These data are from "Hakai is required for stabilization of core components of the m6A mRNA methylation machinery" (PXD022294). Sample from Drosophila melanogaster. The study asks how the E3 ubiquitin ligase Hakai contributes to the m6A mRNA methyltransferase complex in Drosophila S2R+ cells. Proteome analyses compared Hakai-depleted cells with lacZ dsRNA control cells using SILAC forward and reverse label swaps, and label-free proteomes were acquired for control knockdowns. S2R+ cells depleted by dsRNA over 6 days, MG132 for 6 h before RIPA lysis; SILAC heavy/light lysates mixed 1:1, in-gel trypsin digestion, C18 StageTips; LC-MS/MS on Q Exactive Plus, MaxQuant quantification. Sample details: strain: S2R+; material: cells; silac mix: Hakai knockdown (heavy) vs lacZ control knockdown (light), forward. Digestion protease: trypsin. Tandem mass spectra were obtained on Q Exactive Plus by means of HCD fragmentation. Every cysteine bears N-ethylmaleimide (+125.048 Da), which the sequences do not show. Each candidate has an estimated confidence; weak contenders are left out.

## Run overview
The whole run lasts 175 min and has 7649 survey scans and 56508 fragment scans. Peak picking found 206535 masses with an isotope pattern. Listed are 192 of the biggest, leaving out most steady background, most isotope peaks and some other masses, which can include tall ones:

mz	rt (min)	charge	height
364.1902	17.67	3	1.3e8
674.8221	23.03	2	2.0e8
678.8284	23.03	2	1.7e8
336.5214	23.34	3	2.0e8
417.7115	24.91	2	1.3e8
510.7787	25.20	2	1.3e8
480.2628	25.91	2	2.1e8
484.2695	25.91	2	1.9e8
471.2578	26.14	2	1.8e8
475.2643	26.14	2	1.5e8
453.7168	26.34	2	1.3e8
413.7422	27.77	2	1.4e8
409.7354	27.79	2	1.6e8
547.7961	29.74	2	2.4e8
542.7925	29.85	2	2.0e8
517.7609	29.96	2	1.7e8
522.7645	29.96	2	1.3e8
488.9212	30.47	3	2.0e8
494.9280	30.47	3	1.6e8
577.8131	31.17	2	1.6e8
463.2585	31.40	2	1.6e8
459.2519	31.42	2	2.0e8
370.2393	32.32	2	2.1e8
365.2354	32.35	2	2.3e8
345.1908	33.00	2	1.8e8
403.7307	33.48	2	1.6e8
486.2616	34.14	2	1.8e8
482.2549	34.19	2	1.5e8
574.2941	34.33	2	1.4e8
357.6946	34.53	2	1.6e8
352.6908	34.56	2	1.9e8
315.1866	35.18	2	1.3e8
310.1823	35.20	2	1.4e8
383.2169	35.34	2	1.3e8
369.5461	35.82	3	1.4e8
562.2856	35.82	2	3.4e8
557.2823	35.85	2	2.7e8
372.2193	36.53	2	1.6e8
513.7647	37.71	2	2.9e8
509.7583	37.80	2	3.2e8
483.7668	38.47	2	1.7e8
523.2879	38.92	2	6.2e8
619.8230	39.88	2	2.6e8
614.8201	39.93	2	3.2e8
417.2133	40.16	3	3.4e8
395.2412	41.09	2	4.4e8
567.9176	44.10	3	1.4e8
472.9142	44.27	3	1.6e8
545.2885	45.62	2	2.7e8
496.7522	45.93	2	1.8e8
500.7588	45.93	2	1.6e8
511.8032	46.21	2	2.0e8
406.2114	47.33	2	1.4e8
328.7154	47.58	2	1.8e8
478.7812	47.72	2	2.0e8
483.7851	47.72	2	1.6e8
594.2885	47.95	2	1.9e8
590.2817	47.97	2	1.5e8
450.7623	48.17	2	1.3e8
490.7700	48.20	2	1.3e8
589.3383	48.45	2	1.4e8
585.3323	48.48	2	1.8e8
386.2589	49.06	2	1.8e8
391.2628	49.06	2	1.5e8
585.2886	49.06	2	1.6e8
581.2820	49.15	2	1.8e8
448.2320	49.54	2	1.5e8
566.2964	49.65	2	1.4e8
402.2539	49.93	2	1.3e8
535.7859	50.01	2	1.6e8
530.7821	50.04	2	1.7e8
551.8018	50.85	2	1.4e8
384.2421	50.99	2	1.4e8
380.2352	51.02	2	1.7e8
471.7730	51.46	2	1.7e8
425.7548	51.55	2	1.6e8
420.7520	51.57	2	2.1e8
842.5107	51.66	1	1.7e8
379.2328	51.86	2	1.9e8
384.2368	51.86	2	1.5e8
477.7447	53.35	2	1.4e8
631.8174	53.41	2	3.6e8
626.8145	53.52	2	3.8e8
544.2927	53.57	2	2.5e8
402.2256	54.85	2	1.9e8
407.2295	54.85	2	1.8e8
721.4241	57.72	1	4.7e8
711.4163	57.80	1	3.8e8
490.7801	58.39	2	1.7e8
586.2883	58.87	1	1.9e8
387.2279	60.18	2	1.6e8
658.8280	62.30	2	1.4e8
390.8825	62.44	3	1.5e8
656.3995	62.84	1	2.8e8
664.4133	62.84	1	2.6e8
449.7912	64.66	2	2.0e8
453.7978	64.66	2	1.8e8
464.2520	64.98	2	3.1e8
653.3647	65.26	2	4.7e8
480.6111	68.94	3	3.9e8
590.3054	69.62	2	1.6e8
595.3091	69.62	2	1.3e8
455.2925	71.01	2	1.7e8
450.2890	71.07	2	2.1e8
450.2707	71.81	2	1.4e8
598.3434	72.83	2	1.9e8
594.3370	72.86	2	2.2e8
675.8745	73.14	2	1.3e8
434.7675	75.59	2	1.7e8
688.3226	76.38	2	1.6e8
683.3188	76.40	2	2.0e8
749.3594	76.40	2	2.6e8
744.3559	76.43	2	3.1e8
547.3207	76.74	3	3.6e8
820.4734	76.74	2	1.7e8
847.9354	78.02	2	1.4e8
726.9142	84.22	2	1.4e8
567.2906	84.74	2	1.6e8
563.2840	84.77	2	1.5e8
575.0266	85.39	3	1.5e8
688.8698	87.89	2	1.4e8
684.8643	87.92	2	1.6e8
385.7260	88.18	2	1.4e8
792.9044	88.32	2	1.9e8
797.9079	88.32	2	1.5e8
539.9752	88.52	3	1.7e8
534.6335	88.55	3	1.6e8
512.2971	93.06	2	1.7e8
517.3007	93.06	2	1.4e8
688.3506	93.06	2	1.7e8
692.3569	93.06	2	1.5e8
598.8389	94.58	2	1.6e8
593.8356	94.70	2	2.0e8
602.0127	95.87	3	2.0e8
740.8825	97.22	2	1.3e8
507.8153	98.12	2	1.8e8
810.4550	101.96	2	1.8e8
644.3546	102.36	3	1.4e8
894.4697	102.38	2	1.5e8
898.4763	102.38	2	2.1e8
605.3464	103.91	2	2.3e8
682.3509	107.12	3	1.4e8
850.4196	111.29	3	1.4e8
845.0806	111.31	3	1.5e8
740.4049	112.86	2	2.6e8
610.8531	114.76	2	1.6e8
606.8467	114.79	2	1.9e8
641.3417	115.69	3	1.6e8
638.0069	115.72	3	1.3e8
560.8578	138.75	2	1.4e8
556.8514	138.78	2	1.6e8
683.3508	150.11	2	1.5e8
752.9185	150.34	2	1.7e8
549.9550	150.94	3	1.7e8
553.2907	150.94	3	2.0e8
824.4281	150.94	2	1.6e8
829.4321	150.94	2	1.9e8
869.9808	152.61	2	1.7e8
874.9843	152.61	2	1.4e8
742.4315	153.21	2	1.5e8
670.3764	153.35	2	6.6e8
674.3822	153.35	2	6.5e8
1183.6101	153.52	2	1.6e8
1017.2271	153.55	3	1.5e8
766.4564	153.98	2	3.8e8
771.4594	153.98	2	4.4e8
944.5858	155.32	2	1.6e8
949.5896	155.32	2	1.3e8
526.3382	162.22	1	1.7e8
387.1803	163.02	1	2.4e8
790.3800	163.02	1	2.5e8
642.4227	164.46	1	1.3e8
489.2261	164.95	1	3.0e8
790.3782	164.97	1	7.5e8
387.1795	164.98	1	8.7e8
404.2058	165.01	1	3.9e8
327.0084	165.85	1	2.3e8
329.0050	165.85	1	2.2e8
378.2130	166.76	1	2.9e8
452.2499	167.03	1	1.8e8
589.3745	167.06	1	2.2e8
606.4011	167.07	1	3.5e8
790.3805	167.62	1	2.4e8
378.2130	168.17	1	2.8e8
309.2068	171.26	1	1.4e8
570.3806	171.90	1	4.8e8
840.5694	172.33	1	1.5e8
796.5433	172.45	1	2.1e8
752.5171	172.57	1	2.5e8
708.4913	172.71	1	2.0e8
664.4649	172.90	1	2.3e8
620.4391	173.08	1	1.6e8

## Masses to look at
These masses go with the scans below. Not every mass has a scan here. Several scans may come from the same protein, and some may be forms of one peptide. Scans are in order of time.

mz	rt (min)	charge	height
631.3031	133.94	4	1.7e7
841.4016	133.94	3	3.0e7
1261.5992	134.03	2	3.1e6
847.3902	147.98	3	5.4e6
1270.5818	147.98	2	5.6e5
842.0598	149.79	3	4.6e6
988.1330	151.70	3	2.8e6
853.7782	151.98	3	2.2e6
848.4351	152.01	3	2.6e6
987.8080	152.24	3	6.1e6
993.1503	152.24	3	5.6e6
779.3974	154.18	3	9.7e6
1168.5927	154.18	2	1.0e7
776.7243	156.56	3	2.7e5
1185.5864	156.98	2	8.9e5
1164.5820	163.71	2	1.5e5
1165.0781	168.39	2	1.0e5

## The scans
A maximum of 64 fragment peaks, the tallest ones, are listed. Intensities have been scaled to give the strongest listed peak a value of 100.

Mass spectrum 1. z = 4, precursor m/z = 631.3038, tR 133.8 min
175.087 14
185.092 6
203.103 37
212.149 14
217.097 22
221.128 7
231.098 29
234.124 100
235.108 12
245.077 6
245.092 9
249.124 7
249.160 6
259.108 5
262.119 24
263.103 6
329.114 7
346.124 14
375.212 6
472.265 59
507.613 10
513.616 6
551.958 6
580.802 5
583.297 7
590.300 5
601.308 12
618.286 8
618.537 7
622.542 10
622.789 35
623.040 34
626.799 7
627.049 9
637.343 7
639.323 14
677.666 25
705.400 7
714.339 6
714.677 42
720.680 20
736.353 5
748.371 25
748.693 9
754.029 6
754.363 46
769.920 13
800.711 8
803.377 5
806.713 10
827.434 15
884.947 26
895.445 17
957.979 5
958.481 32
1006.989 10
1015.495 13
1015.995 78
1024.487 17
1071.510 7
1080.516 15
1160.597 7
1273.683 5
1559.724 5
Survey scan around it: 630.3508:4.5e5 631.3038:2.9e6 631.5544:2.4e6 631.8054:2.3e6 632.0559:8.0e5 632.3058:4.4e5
Assignment: NFTEDFDDEK(+8)LK(+8)EFFEPYGK(+8), confident
From: Polyadenylate-binding protein (pAbp, P21187)
Peaks accounted for: [(203.103, "internal TE-CO"), (212.149, "y2"), (221.128, "internal FT-CO"), (231.098, "internal TE"), (234.124, "a2"), (235.108, "internal DF-CO"), (245.077, "internal ED"), (245.092, "b2-NH3"), (249.124, "internal FT"), (262.119, "b2"), (263.103, "internal DF"), (346.124, "internal TED"), (375.212, "y3"), (472.265, "y4"), (513.616, "y12+++"), (551.958, "y13+++"), (580.802, "y9++"), (583.297, "y5-H2O"), (590.300, "y14+++"), (601.308, "y5"), (626.799, "precursor-H2O++++"), (627.049, "precursor-NH3++++"), (637.343, "y10++"), (639.323, "y15+++"), (677.666, "y16+++"), (705.400, "y11++"), (720.680, "y17+++"), (748.371, "y6"), (754.363, "y18+++"), (769.920, "y12++"), (827.434, "y13++"), (884.947, "y14++"), (895.445, "y7"), (958.481, "y15++"), (1006.989, "y16-H2O++"), (1015.995, "y16++"), (1024.487, "y8"), (1071.510, "y17-H2O++"), (1080.516, "y17++"), (1160.597, "y9"), (1273.683, "y10")]

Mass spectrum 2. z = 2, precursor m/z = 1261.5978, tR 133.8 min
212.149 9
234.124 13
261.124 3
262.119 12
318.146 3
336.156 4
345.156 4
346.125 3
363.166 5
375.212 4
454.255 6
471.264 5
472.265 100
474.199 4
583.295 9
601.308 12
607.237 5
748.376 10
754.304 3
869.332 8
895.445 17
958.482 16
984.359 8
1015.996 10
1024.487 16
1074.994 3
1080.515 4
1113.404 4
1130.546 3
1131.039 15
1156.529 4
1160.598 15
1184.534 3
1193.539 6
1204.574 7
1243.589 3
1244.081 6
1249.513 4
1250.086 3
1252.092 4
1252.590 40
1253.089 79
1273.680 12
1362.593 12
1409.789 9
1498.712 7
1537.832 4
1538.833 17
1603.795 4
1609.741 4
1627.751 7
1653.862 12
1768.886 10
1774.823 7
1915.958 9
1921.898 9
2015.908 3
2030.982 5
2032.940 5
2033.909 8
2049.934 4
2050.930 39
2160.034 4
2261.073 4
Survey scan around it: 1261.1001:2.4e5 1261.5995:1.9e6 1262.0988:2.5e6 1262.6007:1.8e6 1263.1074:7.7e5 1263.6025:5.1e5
Same neutral mass as scan 1, at another charge and at about the same time. Recurring here: scan 1's y6, y7, y8, y9, y10, y15++, y16++ and y17++.
Assignment: NFTEDFDDEK(+8)LK(+8)EFFEPYGK(+8), confident
From: Polyadenylate-binding protein (pAbp, P21187)
Peaks accounted for: [(212.149, "y2"), (234.124, "a2"), (261.124, "internal PY"), (262.119, "b2"), (318.146, "internal PYG"), (345.156, "b3-H2O"), (346.125, "internal TED"), (363.166, "b3"), (375.212, "y3"), (454.255, "y4-H2O"), (472.265, "y4"), (474.199, "b4-H2O"), (583.295, "y5-H2O"), (601.308, "y5"), (607.237, "b5"), (748.376, "y6"), (754.304, "b6"), (869.332, "b7"), (895.445, "y7"), (958.482, "y15++"), (984.359, "b8"), (1015.996, "y16++"), (1024.487, "y8"), (1080.515, "y17++"), (1113.404, "b9"), (1131.039, "y18++"), (1160.598, "y9"), (1184.534, "b19++"), (1204.574, "y19++"), (1249.513, "b10"), (1252.590, "precursor-H2O++"), (1253.089, "precursor-NH3++"), (1273.680, "y10"), (1362.593, "b11"), (1409.789, "y11"), (1498.712, "b12"), (1538.833, "y12"), (1609.741, "b13-H2O"), (1627.751, "b13"), (1653.862, "y13"), (1768.886, "y14"), (1774.823, "b14"), (1915.958, "y15"), (1921.898, "b15"), (2030.982, "y16"), (2033.909, "b16-NH3"), (2050.930, "b16"), (2160.034, "y17"), (2261.073, "y18")]

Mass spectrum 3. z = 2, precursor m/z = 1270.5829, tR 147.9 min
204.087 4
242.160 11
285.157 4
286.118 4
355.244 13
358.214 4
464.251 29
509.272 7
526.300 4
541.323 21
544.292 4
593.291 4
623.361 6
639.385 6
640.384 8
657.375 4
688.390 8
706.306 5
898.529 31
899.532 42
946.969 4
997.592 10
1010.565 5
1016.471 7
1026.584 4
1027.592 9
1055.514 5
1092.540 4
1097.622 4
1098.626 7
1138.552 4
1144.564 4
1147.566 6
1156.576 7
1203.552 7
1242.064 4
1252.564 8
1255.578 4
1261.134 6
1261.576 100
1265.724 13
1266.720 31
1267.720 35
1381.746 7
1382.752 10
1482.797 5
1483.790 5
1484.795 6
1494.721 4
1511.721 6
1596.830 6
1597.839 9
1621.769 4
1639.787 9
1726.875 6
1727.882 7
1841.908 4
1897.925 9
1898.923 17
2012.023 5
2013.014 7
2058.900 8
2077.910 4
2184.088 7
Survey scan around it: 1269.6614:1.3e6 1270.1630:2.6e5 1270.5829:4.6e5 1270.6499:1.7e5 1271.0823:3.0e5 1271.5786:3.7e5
Assignment: (ac)-NFTEDFDDEKLKEFFEPYGK, doubtful
From: Polyadenylate-binding protein (pAbp, P21187), if the peptide is right
Peaks accounted for: [(286.118, "b2-H2O"), (464.251, "y4"), (593.291, "y5"), (1016.471, "y8"), (1144.564, "y9"), (1261.576, "precursor-H2O++"), (2058.900, "b16-H2O")]

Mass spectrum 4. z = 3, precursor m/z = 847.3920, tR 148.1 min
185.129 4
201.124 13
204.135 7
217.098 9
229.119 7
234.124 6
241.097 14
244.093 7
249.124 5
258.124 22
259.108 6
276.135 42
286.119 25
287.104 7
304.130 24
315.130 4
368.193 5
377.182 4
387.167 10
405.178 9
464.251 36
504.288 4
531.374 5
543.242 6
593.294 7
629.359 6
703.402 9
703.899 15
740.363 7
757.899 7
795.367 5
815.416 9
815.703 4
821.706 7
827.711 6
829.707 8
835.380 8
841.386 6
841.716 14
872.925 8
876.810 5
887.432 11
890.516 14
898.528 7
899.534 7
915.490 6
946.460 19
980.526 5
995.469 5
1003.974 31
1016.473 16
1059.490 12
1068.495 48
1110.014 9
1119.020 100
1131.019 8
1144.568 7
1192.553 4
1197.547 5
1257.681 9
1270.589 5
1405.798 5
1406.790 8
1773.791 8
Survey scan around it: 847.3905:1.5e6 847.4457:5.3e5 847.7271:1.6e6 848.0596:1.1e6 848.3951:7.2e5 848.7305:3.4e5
Assignment: (ac)-NFTEDFDDEKLKEFFEPYGK, leaning
From: Polyadenylate-binding protein (pAbp, P21187), if the peptide is right
Peaks accounted for: [(204.135, "y2"), (249.124, "internal FT"), (276.135, "a2"), (286.119, "b2-H2O"), (287.104, "b2-NH3"), (304.130, "b2"), (377.182, "a3"), (387.167, "b3-H2O"), (405.178, "b3"), (464.251, "y4"), (593.294, "y5"), (740.363, "y6"), (757.899, "y12++"), (795.367, "y19+++"), (815.416, "y13++"), (841.386, "precursor-H2O+++"), (841.716, "precursor-NH3+++"), (872.925, "y14++"), (887.432, "y7"), (946.460, "y15++"), (995.469, "y16-NH3++"), (1003.974, "y16++"), (1016.473, "y8"), (1059.490, "y17-H2O++"), (1068.495, "y17++"), (1110.014, "y18-H2O++"), (1119.020, "y18++"), (1144.568, "y9"), (1192.553, "y19++")]

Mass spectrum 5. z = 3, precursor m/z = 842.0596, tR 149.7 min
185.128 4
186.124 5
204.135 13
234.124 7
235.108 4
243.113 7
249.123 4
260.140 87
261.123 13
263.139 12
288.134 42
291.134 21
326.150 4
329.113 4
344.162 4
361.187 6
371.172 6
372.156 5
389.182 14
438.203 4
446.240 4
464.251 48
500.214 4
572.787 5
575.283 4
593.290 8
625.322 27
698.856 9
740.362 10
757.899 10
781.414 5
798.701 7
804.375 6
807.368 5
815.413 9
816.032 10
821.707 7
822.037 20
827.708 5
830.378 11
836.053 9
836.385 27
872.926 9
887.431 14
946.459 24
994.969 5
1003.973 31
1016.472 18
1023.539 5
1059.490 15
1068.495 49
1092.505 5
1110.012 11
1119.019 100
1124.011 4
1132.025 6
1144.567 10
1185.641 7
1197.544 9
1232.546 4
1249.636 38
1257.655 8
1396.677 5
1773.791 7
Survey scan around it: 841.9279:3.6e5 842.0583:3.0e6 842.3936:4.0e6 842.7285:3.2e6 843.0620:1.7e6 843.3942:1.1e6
Assignment: (+26)-NFTEDFDDEKLKEFFEPYGK, fairly confident
From: Polyadenylate-binding protein (pAbp, P21187)
Peaks accounted for: [(186.124, "y2-H2O"), (204.135, "y2"), (249.123, "internal FT"), (260.140, "a2"), (261.123, "internal PY"), (288.134, "b2"), (361.187, "a3"), (371.172, "b3-H2O"), (372.156, "b3-NH3"), (389.182, "b3"), (446.240, "y4-H2O"), (464.251, "y4"), (500.214, "b4-H2O"), (572.787, "y9++"), (575.283, "y5-H2O"), (593.290, "y5"), (740.362, "y6"), (757.899, "y12++"), (815.413, "y13++"), (836.053, "precursor-H2O+++"), (836.385, "precursor-NH3+++"), (872.926, "y14++"), (887.431, "y7"), (946.459, "y15++"), (994.969, "y16-H2O++"), (1003.973, "y16++"), (1016.472, "y8"), (1059.490, "y17-H2O++"), (1068.495, "y17++"), (1110.012, "y18-H2O++"), (1119.019, "y18++"), (1144.567, "y9"), (1257.655, "y10")]

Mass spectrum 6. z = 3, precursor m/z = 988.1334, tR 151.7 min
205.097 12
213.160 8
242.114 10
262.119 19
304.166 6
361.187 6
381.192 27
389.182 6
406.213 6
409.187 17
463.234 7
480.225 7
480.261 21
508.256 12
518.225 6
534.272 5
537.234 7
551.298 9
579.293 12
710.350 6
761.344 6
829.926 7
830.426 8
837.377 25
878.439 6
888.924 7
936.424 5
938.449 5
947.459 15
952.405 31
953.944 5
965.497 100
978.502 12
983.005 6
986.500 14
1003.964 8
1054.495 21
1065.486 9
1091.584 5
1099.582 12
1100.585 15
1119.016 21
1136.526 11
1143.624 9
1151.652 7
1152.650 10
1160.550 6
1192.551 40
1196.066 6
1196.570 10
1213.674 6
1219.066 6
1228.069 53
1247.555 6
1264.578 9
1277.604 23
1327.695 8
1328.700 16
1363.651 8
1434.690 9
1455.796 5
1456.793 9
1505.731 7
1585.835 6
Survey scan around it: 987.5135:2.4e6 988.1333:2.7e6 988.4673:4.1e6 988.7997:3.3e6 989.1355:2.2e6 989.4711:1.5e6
Assignment: GFGFVAFETTEAAEAAVQALN(deam)GKDM(ox)GEGK, confident
From: Polyadenylate-binding protein (pAbp, P21187)
Peaks accounted for: [(205.097, "b2"), (262.119, "b3"), (304.166, "internal GFV"), (381.192, "a4"), (409.187, "b4"), (480.261, "a5"), (508.256, "b5"), (537.234, "y5"), (551.298, "a6"), (579.293, "b6"), (837.377, "y8"), (888.924, "y18++"), (938.449, "b9-H2O"), (952.405, "y9"), (1003.964, "y20++"), (1054.495, "y21++"), (1065.486, "y10"), (1119.016, "y22++"), (1136.526, "y11"), (1160.550, "y23-CH4SO++"), (1192.551, "y23++"), (1196.066, "y24-CH4SO++"), (1196.570, "y24-CH4SO++ M+1"), (1219.066, "y24-H2O++"), (1228.069, "y24++"), (1247.555, "y12-NH3"), (1264.578, "y12"), (1277.604, "y25++"), (1363.651, "y13"), (1434.690, "y14"), (1505.731, "y15")]

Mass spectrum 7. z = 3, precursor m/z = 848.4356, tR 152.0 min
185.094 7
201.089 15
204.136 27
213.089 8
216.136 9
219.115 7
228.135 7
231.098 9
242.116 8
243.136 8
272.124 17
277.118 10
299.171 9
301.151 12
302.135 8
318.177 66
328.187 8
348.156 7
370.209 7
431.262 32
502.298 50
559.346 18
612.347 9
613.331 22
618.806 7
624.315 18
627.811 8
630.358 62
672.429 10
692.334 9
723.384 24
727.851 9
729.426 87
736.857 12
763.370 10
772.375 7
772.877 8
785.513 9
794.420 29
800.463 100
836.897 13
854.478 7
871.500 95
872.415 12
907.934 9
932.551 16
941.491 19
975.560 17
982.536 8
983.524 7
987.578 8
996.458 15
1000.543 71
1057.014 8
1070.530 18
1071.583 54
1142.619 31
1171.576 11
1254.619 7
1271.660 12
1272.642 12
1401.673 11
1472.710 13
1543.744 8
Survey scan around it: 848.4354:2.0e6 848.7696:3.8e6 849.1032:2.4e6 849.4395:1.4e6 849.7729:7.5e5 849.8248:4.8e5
Assignment: SKGFGFVAFETTEAAEAAVQALNGK, confident
From: Polyadenylate-binding protein (pAbp, P21187)
Peaks accounted for: [(201.089, "internal EA"), (204.136, "y2"), (213.089, "internal ET-H2O"), (216.136, "b2"), (219.115, "internal AF"), (228.135, "internal VQ"), (231.098, "internal ET"), (272.124, "internal EAA"), (277.118, "internal FE"), (299.171, "internal AVQ"), (301.151, "y3-NH3"), (302.135, "internal TEA"), (318.177, "y3"), (348.156, "internal AFE"), (370.209, "internal AAVQ"), (431.262, "y4"), (502.298, "y5"), (613.331, "y6-NH3"), (624.315, "b6"), (627.811, "b12-H2O++"), (630.358, "y6"), (692.334, "b13-H2O++"), (723.384, "b7"), (727.851, "b14-H2O++"), (729.426, "y7"), (736.857, "b14++"), (763.370, "b15-H2O++"), (772.375, "b15++"), (772.877, "b15++ M+1"), (794.420, "b8"), (800.463, "y8"), (836.897, "b16++"), (854.478, "y9-NH3"), (871.500, "y9"), (872.415, "b17++"), (907.934, "b18++"), (941.491, "b9"), (982.536, "y10-H2O"), (983.524, "y10-NH3"), (1000.543, "y10"), (1057.014, "b21++"), (1070.530, "b10"), (1071.583, "y11"), (1142.619, "y12"), (1171.576, "b11"), (1254.619, "b12-H2O"), (1271.660, "y13"), (1401.673, "b13"), (1472.710, "b14"), (1543.744, "b15")]
Probable second peptide in the scan: ASTAQDDSTGDGTTTTVM(ox)LIGELLK, charge 3, m/z 847.75; its peaks: y5 559.346, y6 672.429, y7 785.513, y8 932.551

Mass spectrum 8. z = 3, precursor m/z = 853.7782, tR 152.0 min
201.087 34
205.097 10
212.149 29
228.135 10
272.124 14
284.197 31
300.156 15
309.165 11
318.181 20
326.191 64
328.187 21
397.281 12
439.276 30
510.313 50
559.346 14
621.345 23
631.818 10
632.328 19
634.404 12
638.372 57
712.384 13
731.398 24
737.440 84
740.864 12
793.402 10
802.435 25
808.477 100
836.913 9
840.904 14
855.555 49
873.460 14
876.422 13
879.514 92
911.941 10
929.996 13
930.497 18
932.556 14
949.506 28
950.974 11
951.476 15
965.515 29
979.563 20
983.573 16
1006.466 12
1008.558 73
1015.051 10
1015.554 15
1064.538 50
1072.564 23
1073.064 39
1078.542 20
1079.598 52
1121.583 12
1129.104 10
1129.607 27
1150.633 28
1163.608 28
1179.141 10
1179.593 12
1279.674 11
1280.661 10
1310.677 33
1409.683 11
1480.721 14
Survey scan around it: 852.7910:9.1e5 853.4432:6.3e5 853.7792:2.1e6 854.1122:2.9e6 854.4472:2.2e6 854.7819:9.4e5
Assignment: SK(+8)GFGFVAFETTEAAEAAVQALNGK(+8), confident
From: Polyadenylate-binding protein (pAbp, P21187)
Peaks accounted for: [(201.087, "internal EA"), (205.097, "internal GF"), (212.149, "y2"), (228.135, "internal VQ"), (272.124, "internal EAA"), (309.165, "y3-NH3"), (318.181, "internal FVA"), (326.191, "y3"), (439.276, "y4"), (510.313, "y5"), (621.345, "y6-NH3"), (631.818, "b12-H2O++"), (632.328, "b6"), (638.372, "y6"), (731.398, "b7"), (737.440, "y7"), (740.864, "b14++"), (802.435, "b8"), (808.477, "y8"), (840.904, "b16++"), (876.422, "b17++"), (879.514, "y9"), (911.941, "b18++"), (949.506, "b9"), (1008.558, "y10"), (1078.542, "b10"), (1079.598, "y11"), (1150.633, "y12"), (1179.593, "b11"), (1279.674, "y13"), (1409.683, "b13"), (1480.721, "b14")]

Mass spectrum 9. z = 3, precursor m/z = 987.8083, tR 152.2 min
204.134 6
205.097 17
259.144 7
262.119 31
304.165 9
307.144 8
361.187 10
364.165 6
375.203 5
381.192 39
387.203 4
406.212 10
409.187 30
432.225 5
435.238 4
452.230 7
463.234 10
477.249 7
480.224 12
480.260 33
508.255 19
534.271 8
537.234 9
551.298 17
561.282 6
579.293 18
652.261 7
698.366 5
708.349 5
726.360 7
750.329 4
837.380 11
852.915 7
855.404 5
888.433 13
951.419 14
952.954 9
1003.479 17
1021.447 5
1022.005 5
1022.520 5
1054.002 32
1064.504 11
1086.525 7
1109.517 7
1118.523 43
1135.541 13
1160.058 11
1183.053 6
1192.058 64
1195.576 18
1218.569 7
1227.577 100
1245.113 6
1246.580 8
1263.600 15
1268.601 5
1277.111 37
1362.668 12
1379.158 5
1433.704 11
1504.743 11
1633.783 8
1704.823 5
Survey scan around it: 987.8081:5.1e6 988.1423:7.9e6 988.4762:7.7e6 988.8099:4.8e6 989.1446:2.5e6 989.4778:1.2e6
Relative to scan 6, this peptide measures about 0.98 Da lighter. Recurring here: that scan's b2, b3, b4, b5, b6, y5 and y8. Shifted by that mass: scan 6's y9 to 951.419, y10 to 1064.504, y11 to 1135.541, y12 to 1263.600, y13 to 1362.668.
Assignment: GFGFVAFETTEAAEAAVQALNGKDM(ox)GEGK, confident
From: Polyadenylate-binding protein (pAbp, P21187)
Peaks accounted for: [(204.134, "y2"), (205.097, "b2"), (262.119, "b3"), (304.165, "internal GFV"), (375.203, "internal GFVA"), (381.192, "a4"), (409.187, "b4"), (480.260, "a5"), (508.255, "b5"), (537.234, "y5"), (551.298, "a6"), (561.282, "b6-H2O"), (579.293, "b6"), (652.261, "y6"), (698.366, "a7"), (708.349, "b7-H2O"), (726.360, "b7"), (837.380, "y8"), (852.915, "y17++"), (855.404, "b8"), (888.433, "y18++"), (951.419, "y9"), (952.954, "y19++"), (1003.479, "y20++"), (1022.005, "y21-CH4SO++"), (1054.002, "y21++"), (1064.504, "y10"), (1086.525, "y22-CH4SO++"), (1109.517, "y22-H2O++"), (1118.523, "y22++"), (1135.541, "y11"), (1160.058, "y23-CH4SO++"), (1183.053, "y23-H2O++"), (1192.058, "y23++"), (1195.576, "y24-CH4SO++"), (1218.569, "y24-H2O++"), (1227.577, "y24++"), (1245.113, "y25-CH4SO++"), (1246.580, "y12-NH3"), (1263.600, "y12"), (1268.601, "y25-NH3++"), (1277.111, "y25++"), (1362.668, "y13"), (1379.158, "y27++"), (1433.704, "y14"), (1504.743, "y15"), (1633.783, "y16"), (1704.823, "y17")]

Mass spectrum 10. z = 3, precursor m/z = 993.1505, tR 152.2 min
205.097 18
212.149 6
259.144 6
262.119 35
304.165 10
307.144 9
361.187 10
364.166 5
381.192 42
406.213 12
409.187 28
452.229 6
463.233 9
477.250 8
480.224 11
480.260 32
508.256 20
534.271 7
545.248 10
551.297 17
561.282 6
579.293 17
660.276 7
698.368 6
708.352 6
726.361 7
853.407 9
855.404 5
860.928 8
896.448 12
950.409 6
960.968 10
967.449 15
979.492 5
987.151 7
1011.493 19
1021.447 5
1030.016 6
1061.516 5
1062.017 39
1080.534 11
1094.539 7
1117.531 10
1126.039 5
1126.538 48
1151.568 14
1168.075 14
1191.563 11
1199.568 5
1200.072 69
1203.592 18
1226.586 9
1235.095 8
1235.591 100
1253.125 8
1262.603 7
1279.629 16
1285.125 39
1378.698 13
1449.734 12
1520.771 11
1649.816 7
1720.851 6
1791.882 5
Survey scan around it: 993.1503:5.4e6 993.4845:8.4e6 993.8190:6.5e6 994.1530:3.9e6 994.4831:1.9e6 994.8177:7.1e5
Relative to scan 9, this peptide measures about 16.03 Da heavier. The peaks in common include that scan's b2, b3, b4, b5, b6, b7 and b8. Moved by the same mass: that scan's y8 to 853.407, y9 to 967.449, y10 to 1080.534, y11 to 1151.568, y12 to 1279.629.
Assignment: GFGFVAFETTEAAEAAVQALNGK(+8)DM(ox)GEGK(+8), confident
From: Polyadenylate-binding protein (pAbp, P21187)
Peaks accounted for: [(205.097, "b2"), (212.149, "y2"), (262.119, "b3"), (304.165, "internal GFV"), (381.192, "a4"), (409.187, "b4"), (480.260, "a5"), (508.256, "b5"), (545.248, "y5"), (551.297, "a6"), (561.282, "b6-H2O"), (579.293, "b6"), (660.276, "y6"), (698.368, "a7"), (708.352, "b7-H2O"), (726.361, "b7"), (853.407, "y8"), (855.404, "b8"), (860.928, "y17++"), (896.448, "y18++"), (960.968, "y19++"), (967.449, "y9"), (979.492, "y20-CH4SO++"), (987.151, "precursor-H2O+++"), (1011.493, "y20++"), (1030.016, "y21-CH4SO++"), (1062.017, "y21++"), (1080.534, "y10"), (1094.539, "y22-CH4SO++"), (1117.531, "y22-H2O++"), (1126.538, "y22++"), (1151.568, "y11"), (1168.075, "y23-CH4SO++"), (1191.563, "y23-NH3++"), (1200.072, "y23++"), (1203.592, "y24-CH4SO++"), (1226.586, "y24-H2O++"), (1235.591, "y24++"), (1253.125, "y25-CH4SO++"), (1262.603, "y12-NH3"), (1279.629, "y12"), (1285.125, "y25++"), (1378.698, "y13"), (1449.734, "y14"), (1520.771, "y15"), (1649.816, "y16"), (1720.851, "y17"), (1791.882, "y18")]

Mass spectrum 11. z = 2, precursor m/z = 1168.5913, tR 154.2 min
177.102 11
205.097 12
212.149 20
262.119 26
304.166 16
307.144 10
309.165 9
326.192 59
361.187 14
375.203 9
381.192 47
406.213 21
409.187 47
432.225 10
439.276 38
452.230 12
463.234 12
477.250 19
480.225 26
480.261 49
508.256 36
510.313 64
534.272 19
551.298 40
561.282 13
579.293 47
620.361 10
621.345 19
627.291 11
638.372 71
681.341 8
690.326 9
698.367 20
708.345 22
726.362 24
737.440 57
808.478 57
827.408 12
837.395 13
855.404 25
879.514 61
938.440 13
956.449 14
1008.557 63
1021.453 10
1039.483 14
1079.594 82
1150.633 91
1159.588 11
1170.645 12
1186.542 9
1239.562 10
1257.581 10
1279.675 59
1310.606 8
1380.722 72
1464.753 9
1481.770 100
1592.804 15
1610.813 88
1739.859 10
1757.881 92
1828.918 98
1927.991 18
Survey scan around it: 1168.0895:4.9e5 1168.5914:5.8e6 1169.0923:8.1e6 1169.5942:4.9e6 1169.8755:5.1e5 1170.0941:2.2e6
Compared with scan 8, this peptide measures about 223.14 Da lighter. Recurring here: scan 8's y6, y7, y8, y9, y10, y11, y12 and y13. Moved by the same mass: that scan's b6 to 409.187 (b4 here), b7 to 508.256 (b5 here), b8 to 579.293 (b6 here), b9 to 726.362 (b7 here), b10 to 855.404 (b8 here).
Assignment: GFGFVAFETTEAAEAAVQALNGK(+8), confident
From: Polyadenylate-binding protein (pAbp, P21187)
Peaks accounted for: [(177.102, "a2"), (205.097, "b2"), (212.149, "y2"), (262.119, "b3"), (304.166, "internal GFV"), (309.165, "y3-NH3"), (326.192, "y3"), (375.203, "internal GFVA"), (381.192, "a4"), (409.187, "b4"), (439.276, "y4"), (480.261, "a5"), (508.256, "b5"), (510.313, "y5"), (551.298, "a6"), (561.282, "b6-H2O"), (579.293, "b6"), (621.345, "y6-NH3"), (638.372, "y6"), (698.367, "a7"), (708.345, "b7-H2O"), (726.362, "b7"), (737.440, "y7"), (808.478, "y8"), (827.408, "a8"), (837.395, "b8-H2O"), (855.404, "b8"), (879.514, "y9"), (938.440, "b9-H2O"), (956.449, "b9"), (1008.557, "y10"), (1039.483, "b10-H2O"), (1079.594, "y11"), (1150.633, "y12"), (1159.588, "precursor-H2O++"), (1186.542, "b11"), (1239.562, "b12-H2O"), (1257.581, "b12"), (1279.675, "y13"), (1310.606, "b13-H2O"), (1380.722, "y14"), (1464.753, "y15-NH3"), (1481.770, "y15"), (1592.804, "y16-H2O"), (1610.813, "y16"), (1739.859, "y17-H2O"), (1757.881, "y17"), (1828.918, "y18"), (1927.991, "y19")]

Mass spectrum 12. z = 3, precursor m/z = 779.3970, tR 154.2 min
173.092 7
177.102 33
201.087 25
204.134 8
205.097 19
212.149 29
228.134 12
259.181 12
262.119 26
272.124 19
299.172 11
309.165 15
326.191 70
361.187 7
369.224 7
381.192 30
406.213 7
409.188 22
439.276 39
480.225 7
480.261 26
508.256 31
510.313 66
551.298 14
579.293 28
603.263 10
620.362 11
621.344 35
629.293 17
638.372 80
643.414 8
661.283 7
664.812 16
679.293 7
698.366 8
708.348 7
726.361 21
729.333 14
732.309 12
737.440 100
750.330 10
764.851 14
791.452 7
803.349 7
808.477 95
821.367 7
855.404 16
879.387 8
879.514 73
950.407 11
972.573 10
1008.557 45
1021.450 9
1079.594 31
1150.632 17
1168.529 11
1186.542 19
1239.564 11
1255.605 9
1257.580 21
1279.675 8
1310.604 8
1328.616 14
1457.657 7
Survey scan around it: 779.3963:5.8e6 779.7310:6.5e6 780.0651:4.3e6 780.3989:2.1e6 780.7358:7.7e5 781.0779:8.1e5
The same neutral mass as scan 11, in a different charge state and at about the same time. Recurring here: scan 11's y6, y7, y8, y9, y10, y11, y12 and y13.
Assignment: GFGFVAFETTEAAEAAVQALNGK(+8), confident
From: Polyadenylate-binding protein (pAbp, P21187)
Peaks accounted for: [(173.092, "internal EA-CO"), (177.102, "a2"), (201.087, "internal EA"), (205.097, "b2"), (212.149, "y2"), (228.134, "internal VQ"), (262.119, "b3"), (272.124, "internal EAA"), (299.172, "internal AVQ"), (309.165, "y3-NH3"), (326.191, "y3"), (369.224, "y7++"), (381.192, "a4"), (409.188, "b4"), (439.276, "y4"), (480.261, "a5"), (508.256, "b5"), (510.313, "y5"), (551.298, "a6"), (579.293, "b6"), (621.344, "y6-NH3"), (638.372, "y6"), (698.366, "a7"), (708.348, "b7-H2O"), (726.361, "b7"), (737.440, "y7"), (791.452, "y8-NH3"), (808.477, "y8"), (855.404, "b8"), (879.514, "y9"), (1008.557, "y10"), (1079.594, "y11"), (1150.632, "y12"), (1168.529, "b11-H2O"), (1186.542, "b11"), (1239.564, "b12-H2O"), (1257.580, "b12"), (1279.675, "y13"), (1310.604, "b13-H2O"), (1328.616, "b13"), (1457.657, "b14")]

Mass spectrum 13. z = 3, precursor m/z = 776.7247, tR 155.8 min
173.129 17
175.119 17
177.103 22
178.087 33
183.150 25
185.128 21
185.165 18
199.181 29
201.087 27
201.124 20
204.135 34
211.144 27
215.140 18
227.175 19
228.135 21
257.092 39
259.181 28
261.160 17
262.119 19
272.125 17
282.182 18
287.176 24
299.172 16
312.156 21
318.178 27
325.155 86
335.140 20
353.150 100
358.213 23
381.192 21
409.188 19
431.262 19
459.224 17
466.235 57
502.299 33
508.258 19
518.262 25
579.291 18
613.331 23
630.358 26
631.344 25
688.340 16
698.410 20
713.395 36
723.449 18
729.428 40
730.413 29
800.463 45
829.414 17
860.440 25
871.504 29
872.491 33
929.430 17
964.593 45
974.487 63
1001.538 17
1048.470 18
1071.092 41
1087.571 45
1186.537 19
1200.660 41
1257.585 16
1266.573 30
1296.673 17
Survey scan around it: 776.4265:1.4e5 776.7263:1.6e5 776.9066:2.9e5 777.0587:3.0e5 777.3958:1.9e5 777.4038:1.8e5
Compared with scan 11, this peptide measures about 8.02 Da lighter. Recurring here: that scan's b3, b4, b5, b6, b11 and b12. Shifted by that mass: that scan's y2 to 204.135, y3 to 318.178, y4 to 431.262, y5 to 502.299, y6 to 630.358.
Assignment: GFGFVAFETTEAAEAAVQALNGK, confident
From: Polyadenylate-binding protein (pAbp, P21187)
Peaks accounted for: [(177.103, "a2"), (204.135, "y2"), (262.119, "b3"), (272.125, "internal EAA"), (299.172, "internal AVQ"), (318.178, "y3"), (381.192, "a4"), (409.188, "b4"), (431.262, "y4"), (502.299, "y5"), (508.258, "b5"), (579.291, "b6"), (613.331, "y6-NH3"), (630.358, "y6"), (729.428, "y7"), (800.463, "y8"), (871.504, "y9"), (1186.537, "b11"), (1257.585, "b12")]

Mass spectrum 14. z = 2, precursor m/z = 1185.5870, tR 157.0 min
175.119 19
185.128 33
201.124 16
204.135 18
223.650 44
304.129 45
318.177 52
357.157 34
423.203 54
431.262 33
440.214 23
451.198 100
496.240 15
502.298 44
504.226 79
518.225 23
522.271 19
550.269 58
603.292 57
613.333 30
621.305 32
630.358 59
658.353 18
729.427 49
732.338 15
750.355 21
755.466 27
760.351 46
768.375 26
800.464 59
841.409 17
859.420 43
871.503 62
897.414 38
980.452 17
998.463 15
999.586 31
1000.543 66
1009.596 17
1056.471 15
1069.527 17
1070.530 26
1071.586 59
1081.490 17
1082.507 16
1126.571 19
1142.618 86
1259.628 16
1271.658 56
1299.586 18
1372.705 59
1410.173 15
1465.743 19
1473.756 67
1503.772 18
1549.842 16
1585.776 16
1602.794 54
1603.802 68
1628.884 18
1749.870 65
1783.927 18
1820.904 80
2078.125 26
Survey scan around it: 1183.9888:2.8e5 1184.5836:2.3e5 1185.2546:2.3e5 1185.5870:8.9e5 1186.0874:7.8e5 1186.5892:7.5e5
Relative to scan 13, this peptide measures about 42.01 Da heavier. Recurring here: that scan's y2, y3, y4, y5, y6, y7, y8 and y9. Moved by the same mass: scan 13's b3 to 304.129, b4 to 451.198, b5 to 550.269, b6 to 621.305, b12 to 1299.586.
Assignment: (ac)-GFGFVAFETTEAAEAAVQALNGK, leaning
From: Polyadenylate-binding protein (pAbp, P21187), if the peptide is right
Peaks accounted for: [(185.128, "internal AL"), (204.135, "y2"), (304.129, "b3"), (318.177, "y3"), (423.203, "a4"), (431.262, "y4"), (451.198, "b4"), (502.298, "y5"), (522.271, "a5"), (550.269, "b5"), (603.292, "b6-H2O"), (613.333, "y6-NH3"), (621.305, "b6"), (630.358, "y6"), (729.427, "y7"), (750.355, "b7-H2O"), (768.375, "b7"), (800.464, "y8"), (871.503, "y9"), (897.414, "b8"), (980.452, "b9-H2O"), (998.463, "b9"), (1000.543, "y10"), (1071.586, "y11"), (1081.490, "b10-H2O"), (1142.618, "y12"), (1271.658, "y13"), (1299.586, "b12"), (1372.705, "y14"), (1473.756, "y15"), (1585.776, "y16-NH3"), (1602.794, "y16"), (1603.802, "y16 M+1"), (1749.870, "y17"), (1820.904, "y18")]

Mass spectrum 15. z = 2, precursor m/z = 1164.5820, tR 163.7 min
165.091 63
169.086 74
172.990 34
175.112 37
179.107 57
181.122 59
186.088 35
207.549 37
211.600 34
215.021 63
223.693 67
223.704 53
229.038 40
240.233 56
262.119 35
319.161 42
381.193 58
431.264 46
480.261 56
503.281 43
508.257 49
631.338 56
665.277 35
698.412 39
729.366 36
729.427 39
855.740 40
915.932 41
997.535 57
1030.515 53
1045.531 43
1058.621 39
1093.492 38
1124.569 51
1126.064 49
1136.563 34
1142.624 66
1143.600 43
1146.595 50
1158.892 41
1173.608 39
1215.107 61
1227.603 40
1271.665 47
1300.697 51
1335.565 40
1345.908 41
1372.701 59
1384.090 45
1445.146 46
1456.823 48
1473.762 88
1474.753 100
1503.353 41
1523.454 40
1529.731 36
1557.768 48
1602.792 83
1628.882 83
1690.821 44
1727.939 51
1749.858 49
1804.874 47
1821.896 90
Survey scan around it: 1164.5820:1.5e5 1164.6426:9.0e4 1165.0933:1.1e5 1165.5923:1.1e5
Same neutral mass as scan 13, in a different charge state, but 8 min later. Recurring here: that scan's b3, b5, y4 and y7.
Assignment: GFGFVAFETTEAAEAAVQALNGK, fairly confident
From: Polyadenylate-binding protein (pAbp, P21187)
Peaks accounted for: [(262.119, "b3"), (431.264, "y4"), (480.261, "a5"), (508.257, "b5"), (729.427, "y7"), (1142.624, "y12"), (1271.665, "y13"), (1372.701, "y14"), (1473.762, "y15"), (1474.753, "y15 M+1"), (1602.792, "y16"), (1749.858, "y17")]

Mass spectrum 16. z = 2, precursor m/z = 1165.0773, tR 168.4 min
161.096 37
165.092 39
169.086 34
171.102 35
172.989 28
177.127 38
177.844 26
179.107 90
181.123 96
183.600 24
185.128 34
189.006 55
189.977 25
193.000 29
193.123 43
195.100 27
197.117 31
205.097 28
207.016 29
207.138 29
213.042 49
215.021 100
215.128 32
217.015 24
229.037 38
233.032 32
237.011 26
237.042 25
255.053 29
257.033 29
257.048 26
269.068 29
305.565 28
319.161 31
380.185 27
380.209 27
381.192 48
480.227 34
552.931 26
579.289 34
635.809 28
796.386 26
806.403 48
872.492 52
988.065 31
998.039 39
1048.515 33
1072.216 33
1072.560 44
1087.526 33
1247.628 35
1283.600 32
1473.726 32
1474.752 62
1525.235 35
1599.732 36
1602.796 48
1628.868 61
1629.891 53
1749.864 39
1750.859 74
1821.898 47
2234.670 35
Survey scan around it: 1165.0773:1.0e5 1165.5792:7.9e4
Relative to scan 13, the neutral mass is about 0.99 Da heavier. The peaks in common include scan 13's b6. Shifted by that mass: that scan's y3 to 319.161, y9 to 872.492.
Assignment: GFGFVAFETTEAAEAAVQALN(deam)GK, leaning
From: Polyadenylate-binding protein (pAbp, P21187), if the peptide is right
Peaks accounted for: [(205.097, "b2"), (319.161, "y3"), (579.289, "b6"), (872.492, "y9"), (1072.560, "y11"), (1474.752, "y15"), (1599.732, "b16"), (1750.859, "y17"), (1821.898, "y18")]

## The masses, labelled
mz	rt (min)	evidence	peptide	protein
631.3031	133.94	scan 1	NFTEDFDDEK(+8)LK(+8)EFFEPYGK(+8)	pAbp
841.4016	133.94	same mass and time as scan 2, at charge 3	NFTEDFDDEK(+8)LK(+8)EFFEPYGK(+8)	pAbp
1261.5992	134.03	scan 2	NFTEDFDDEK(+8)LK(+8)EFFEPYGK(+8)	pAbp
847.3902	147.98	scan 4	(ac)-NFTEDFDDEKLKEFFEPYGK (uncertain)	pAbp, if the peptide is right
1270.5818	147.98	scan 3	(ac)-NFTEDFDDEKLKEFFEPYGK (only a guess)	pAbp, if the peptide is right
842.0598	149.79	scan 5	(+26)-NFTEDFDDEKLKEFFEPYGK	pAbp
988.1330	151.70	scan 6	GFGFVAFETTEAAEAAVQALN(deam)GKDM(ox)GEGK	pAbp
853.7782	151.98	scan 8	SK(+8)GFGFVAFETTEAAEAAVQALNGK(+8)	pAbp
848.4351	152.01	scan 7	SKGFGFVAFETTEAAEAAVQALNGK	pAbp
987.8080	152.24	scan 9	GFGFVAFETTEAAEAAVQALNGKDM(ox)GEGK	pAbp
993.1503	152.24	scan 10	GFGFVAFETTEAAEAAVQALNGK(+8)DM(ox)GEGK(+8)	pAbp
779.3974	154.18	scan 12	GFGFVAFETTEAAEAAVQALNGK(+8)	pAbp
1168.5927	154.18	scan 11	GFGFVAFETTEAAEAAVQALNGK(+8)	pAbp
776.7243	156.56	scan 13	GFGFVAFETTEAAEAAVQALNGK	pAbp
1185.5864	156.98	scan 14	(ac)-GFGFVAFETTEAAEAAVQALNGK (uncertain)	pAbp, if the peptide is right
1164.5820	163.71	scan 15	GFGFVAFETTEAAEAAVQALNGK	pAbp
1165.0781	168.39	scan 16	GFGFVAFETTEAAEAAVQALN(deam)GK (uncertain)	pAbp, if the peptide is right

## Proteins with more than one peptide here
- Scans 1, 2, 5, 6, 7, 8, 9, 10, 11, 12, 13 and 15: 4 peptides of Polyadenylate-binding protein (pAbp, P21187). These scans cover residues 189-208 and 222-252 of its 634 residues. Scans 3, 4, 14 and 16 may belong here too.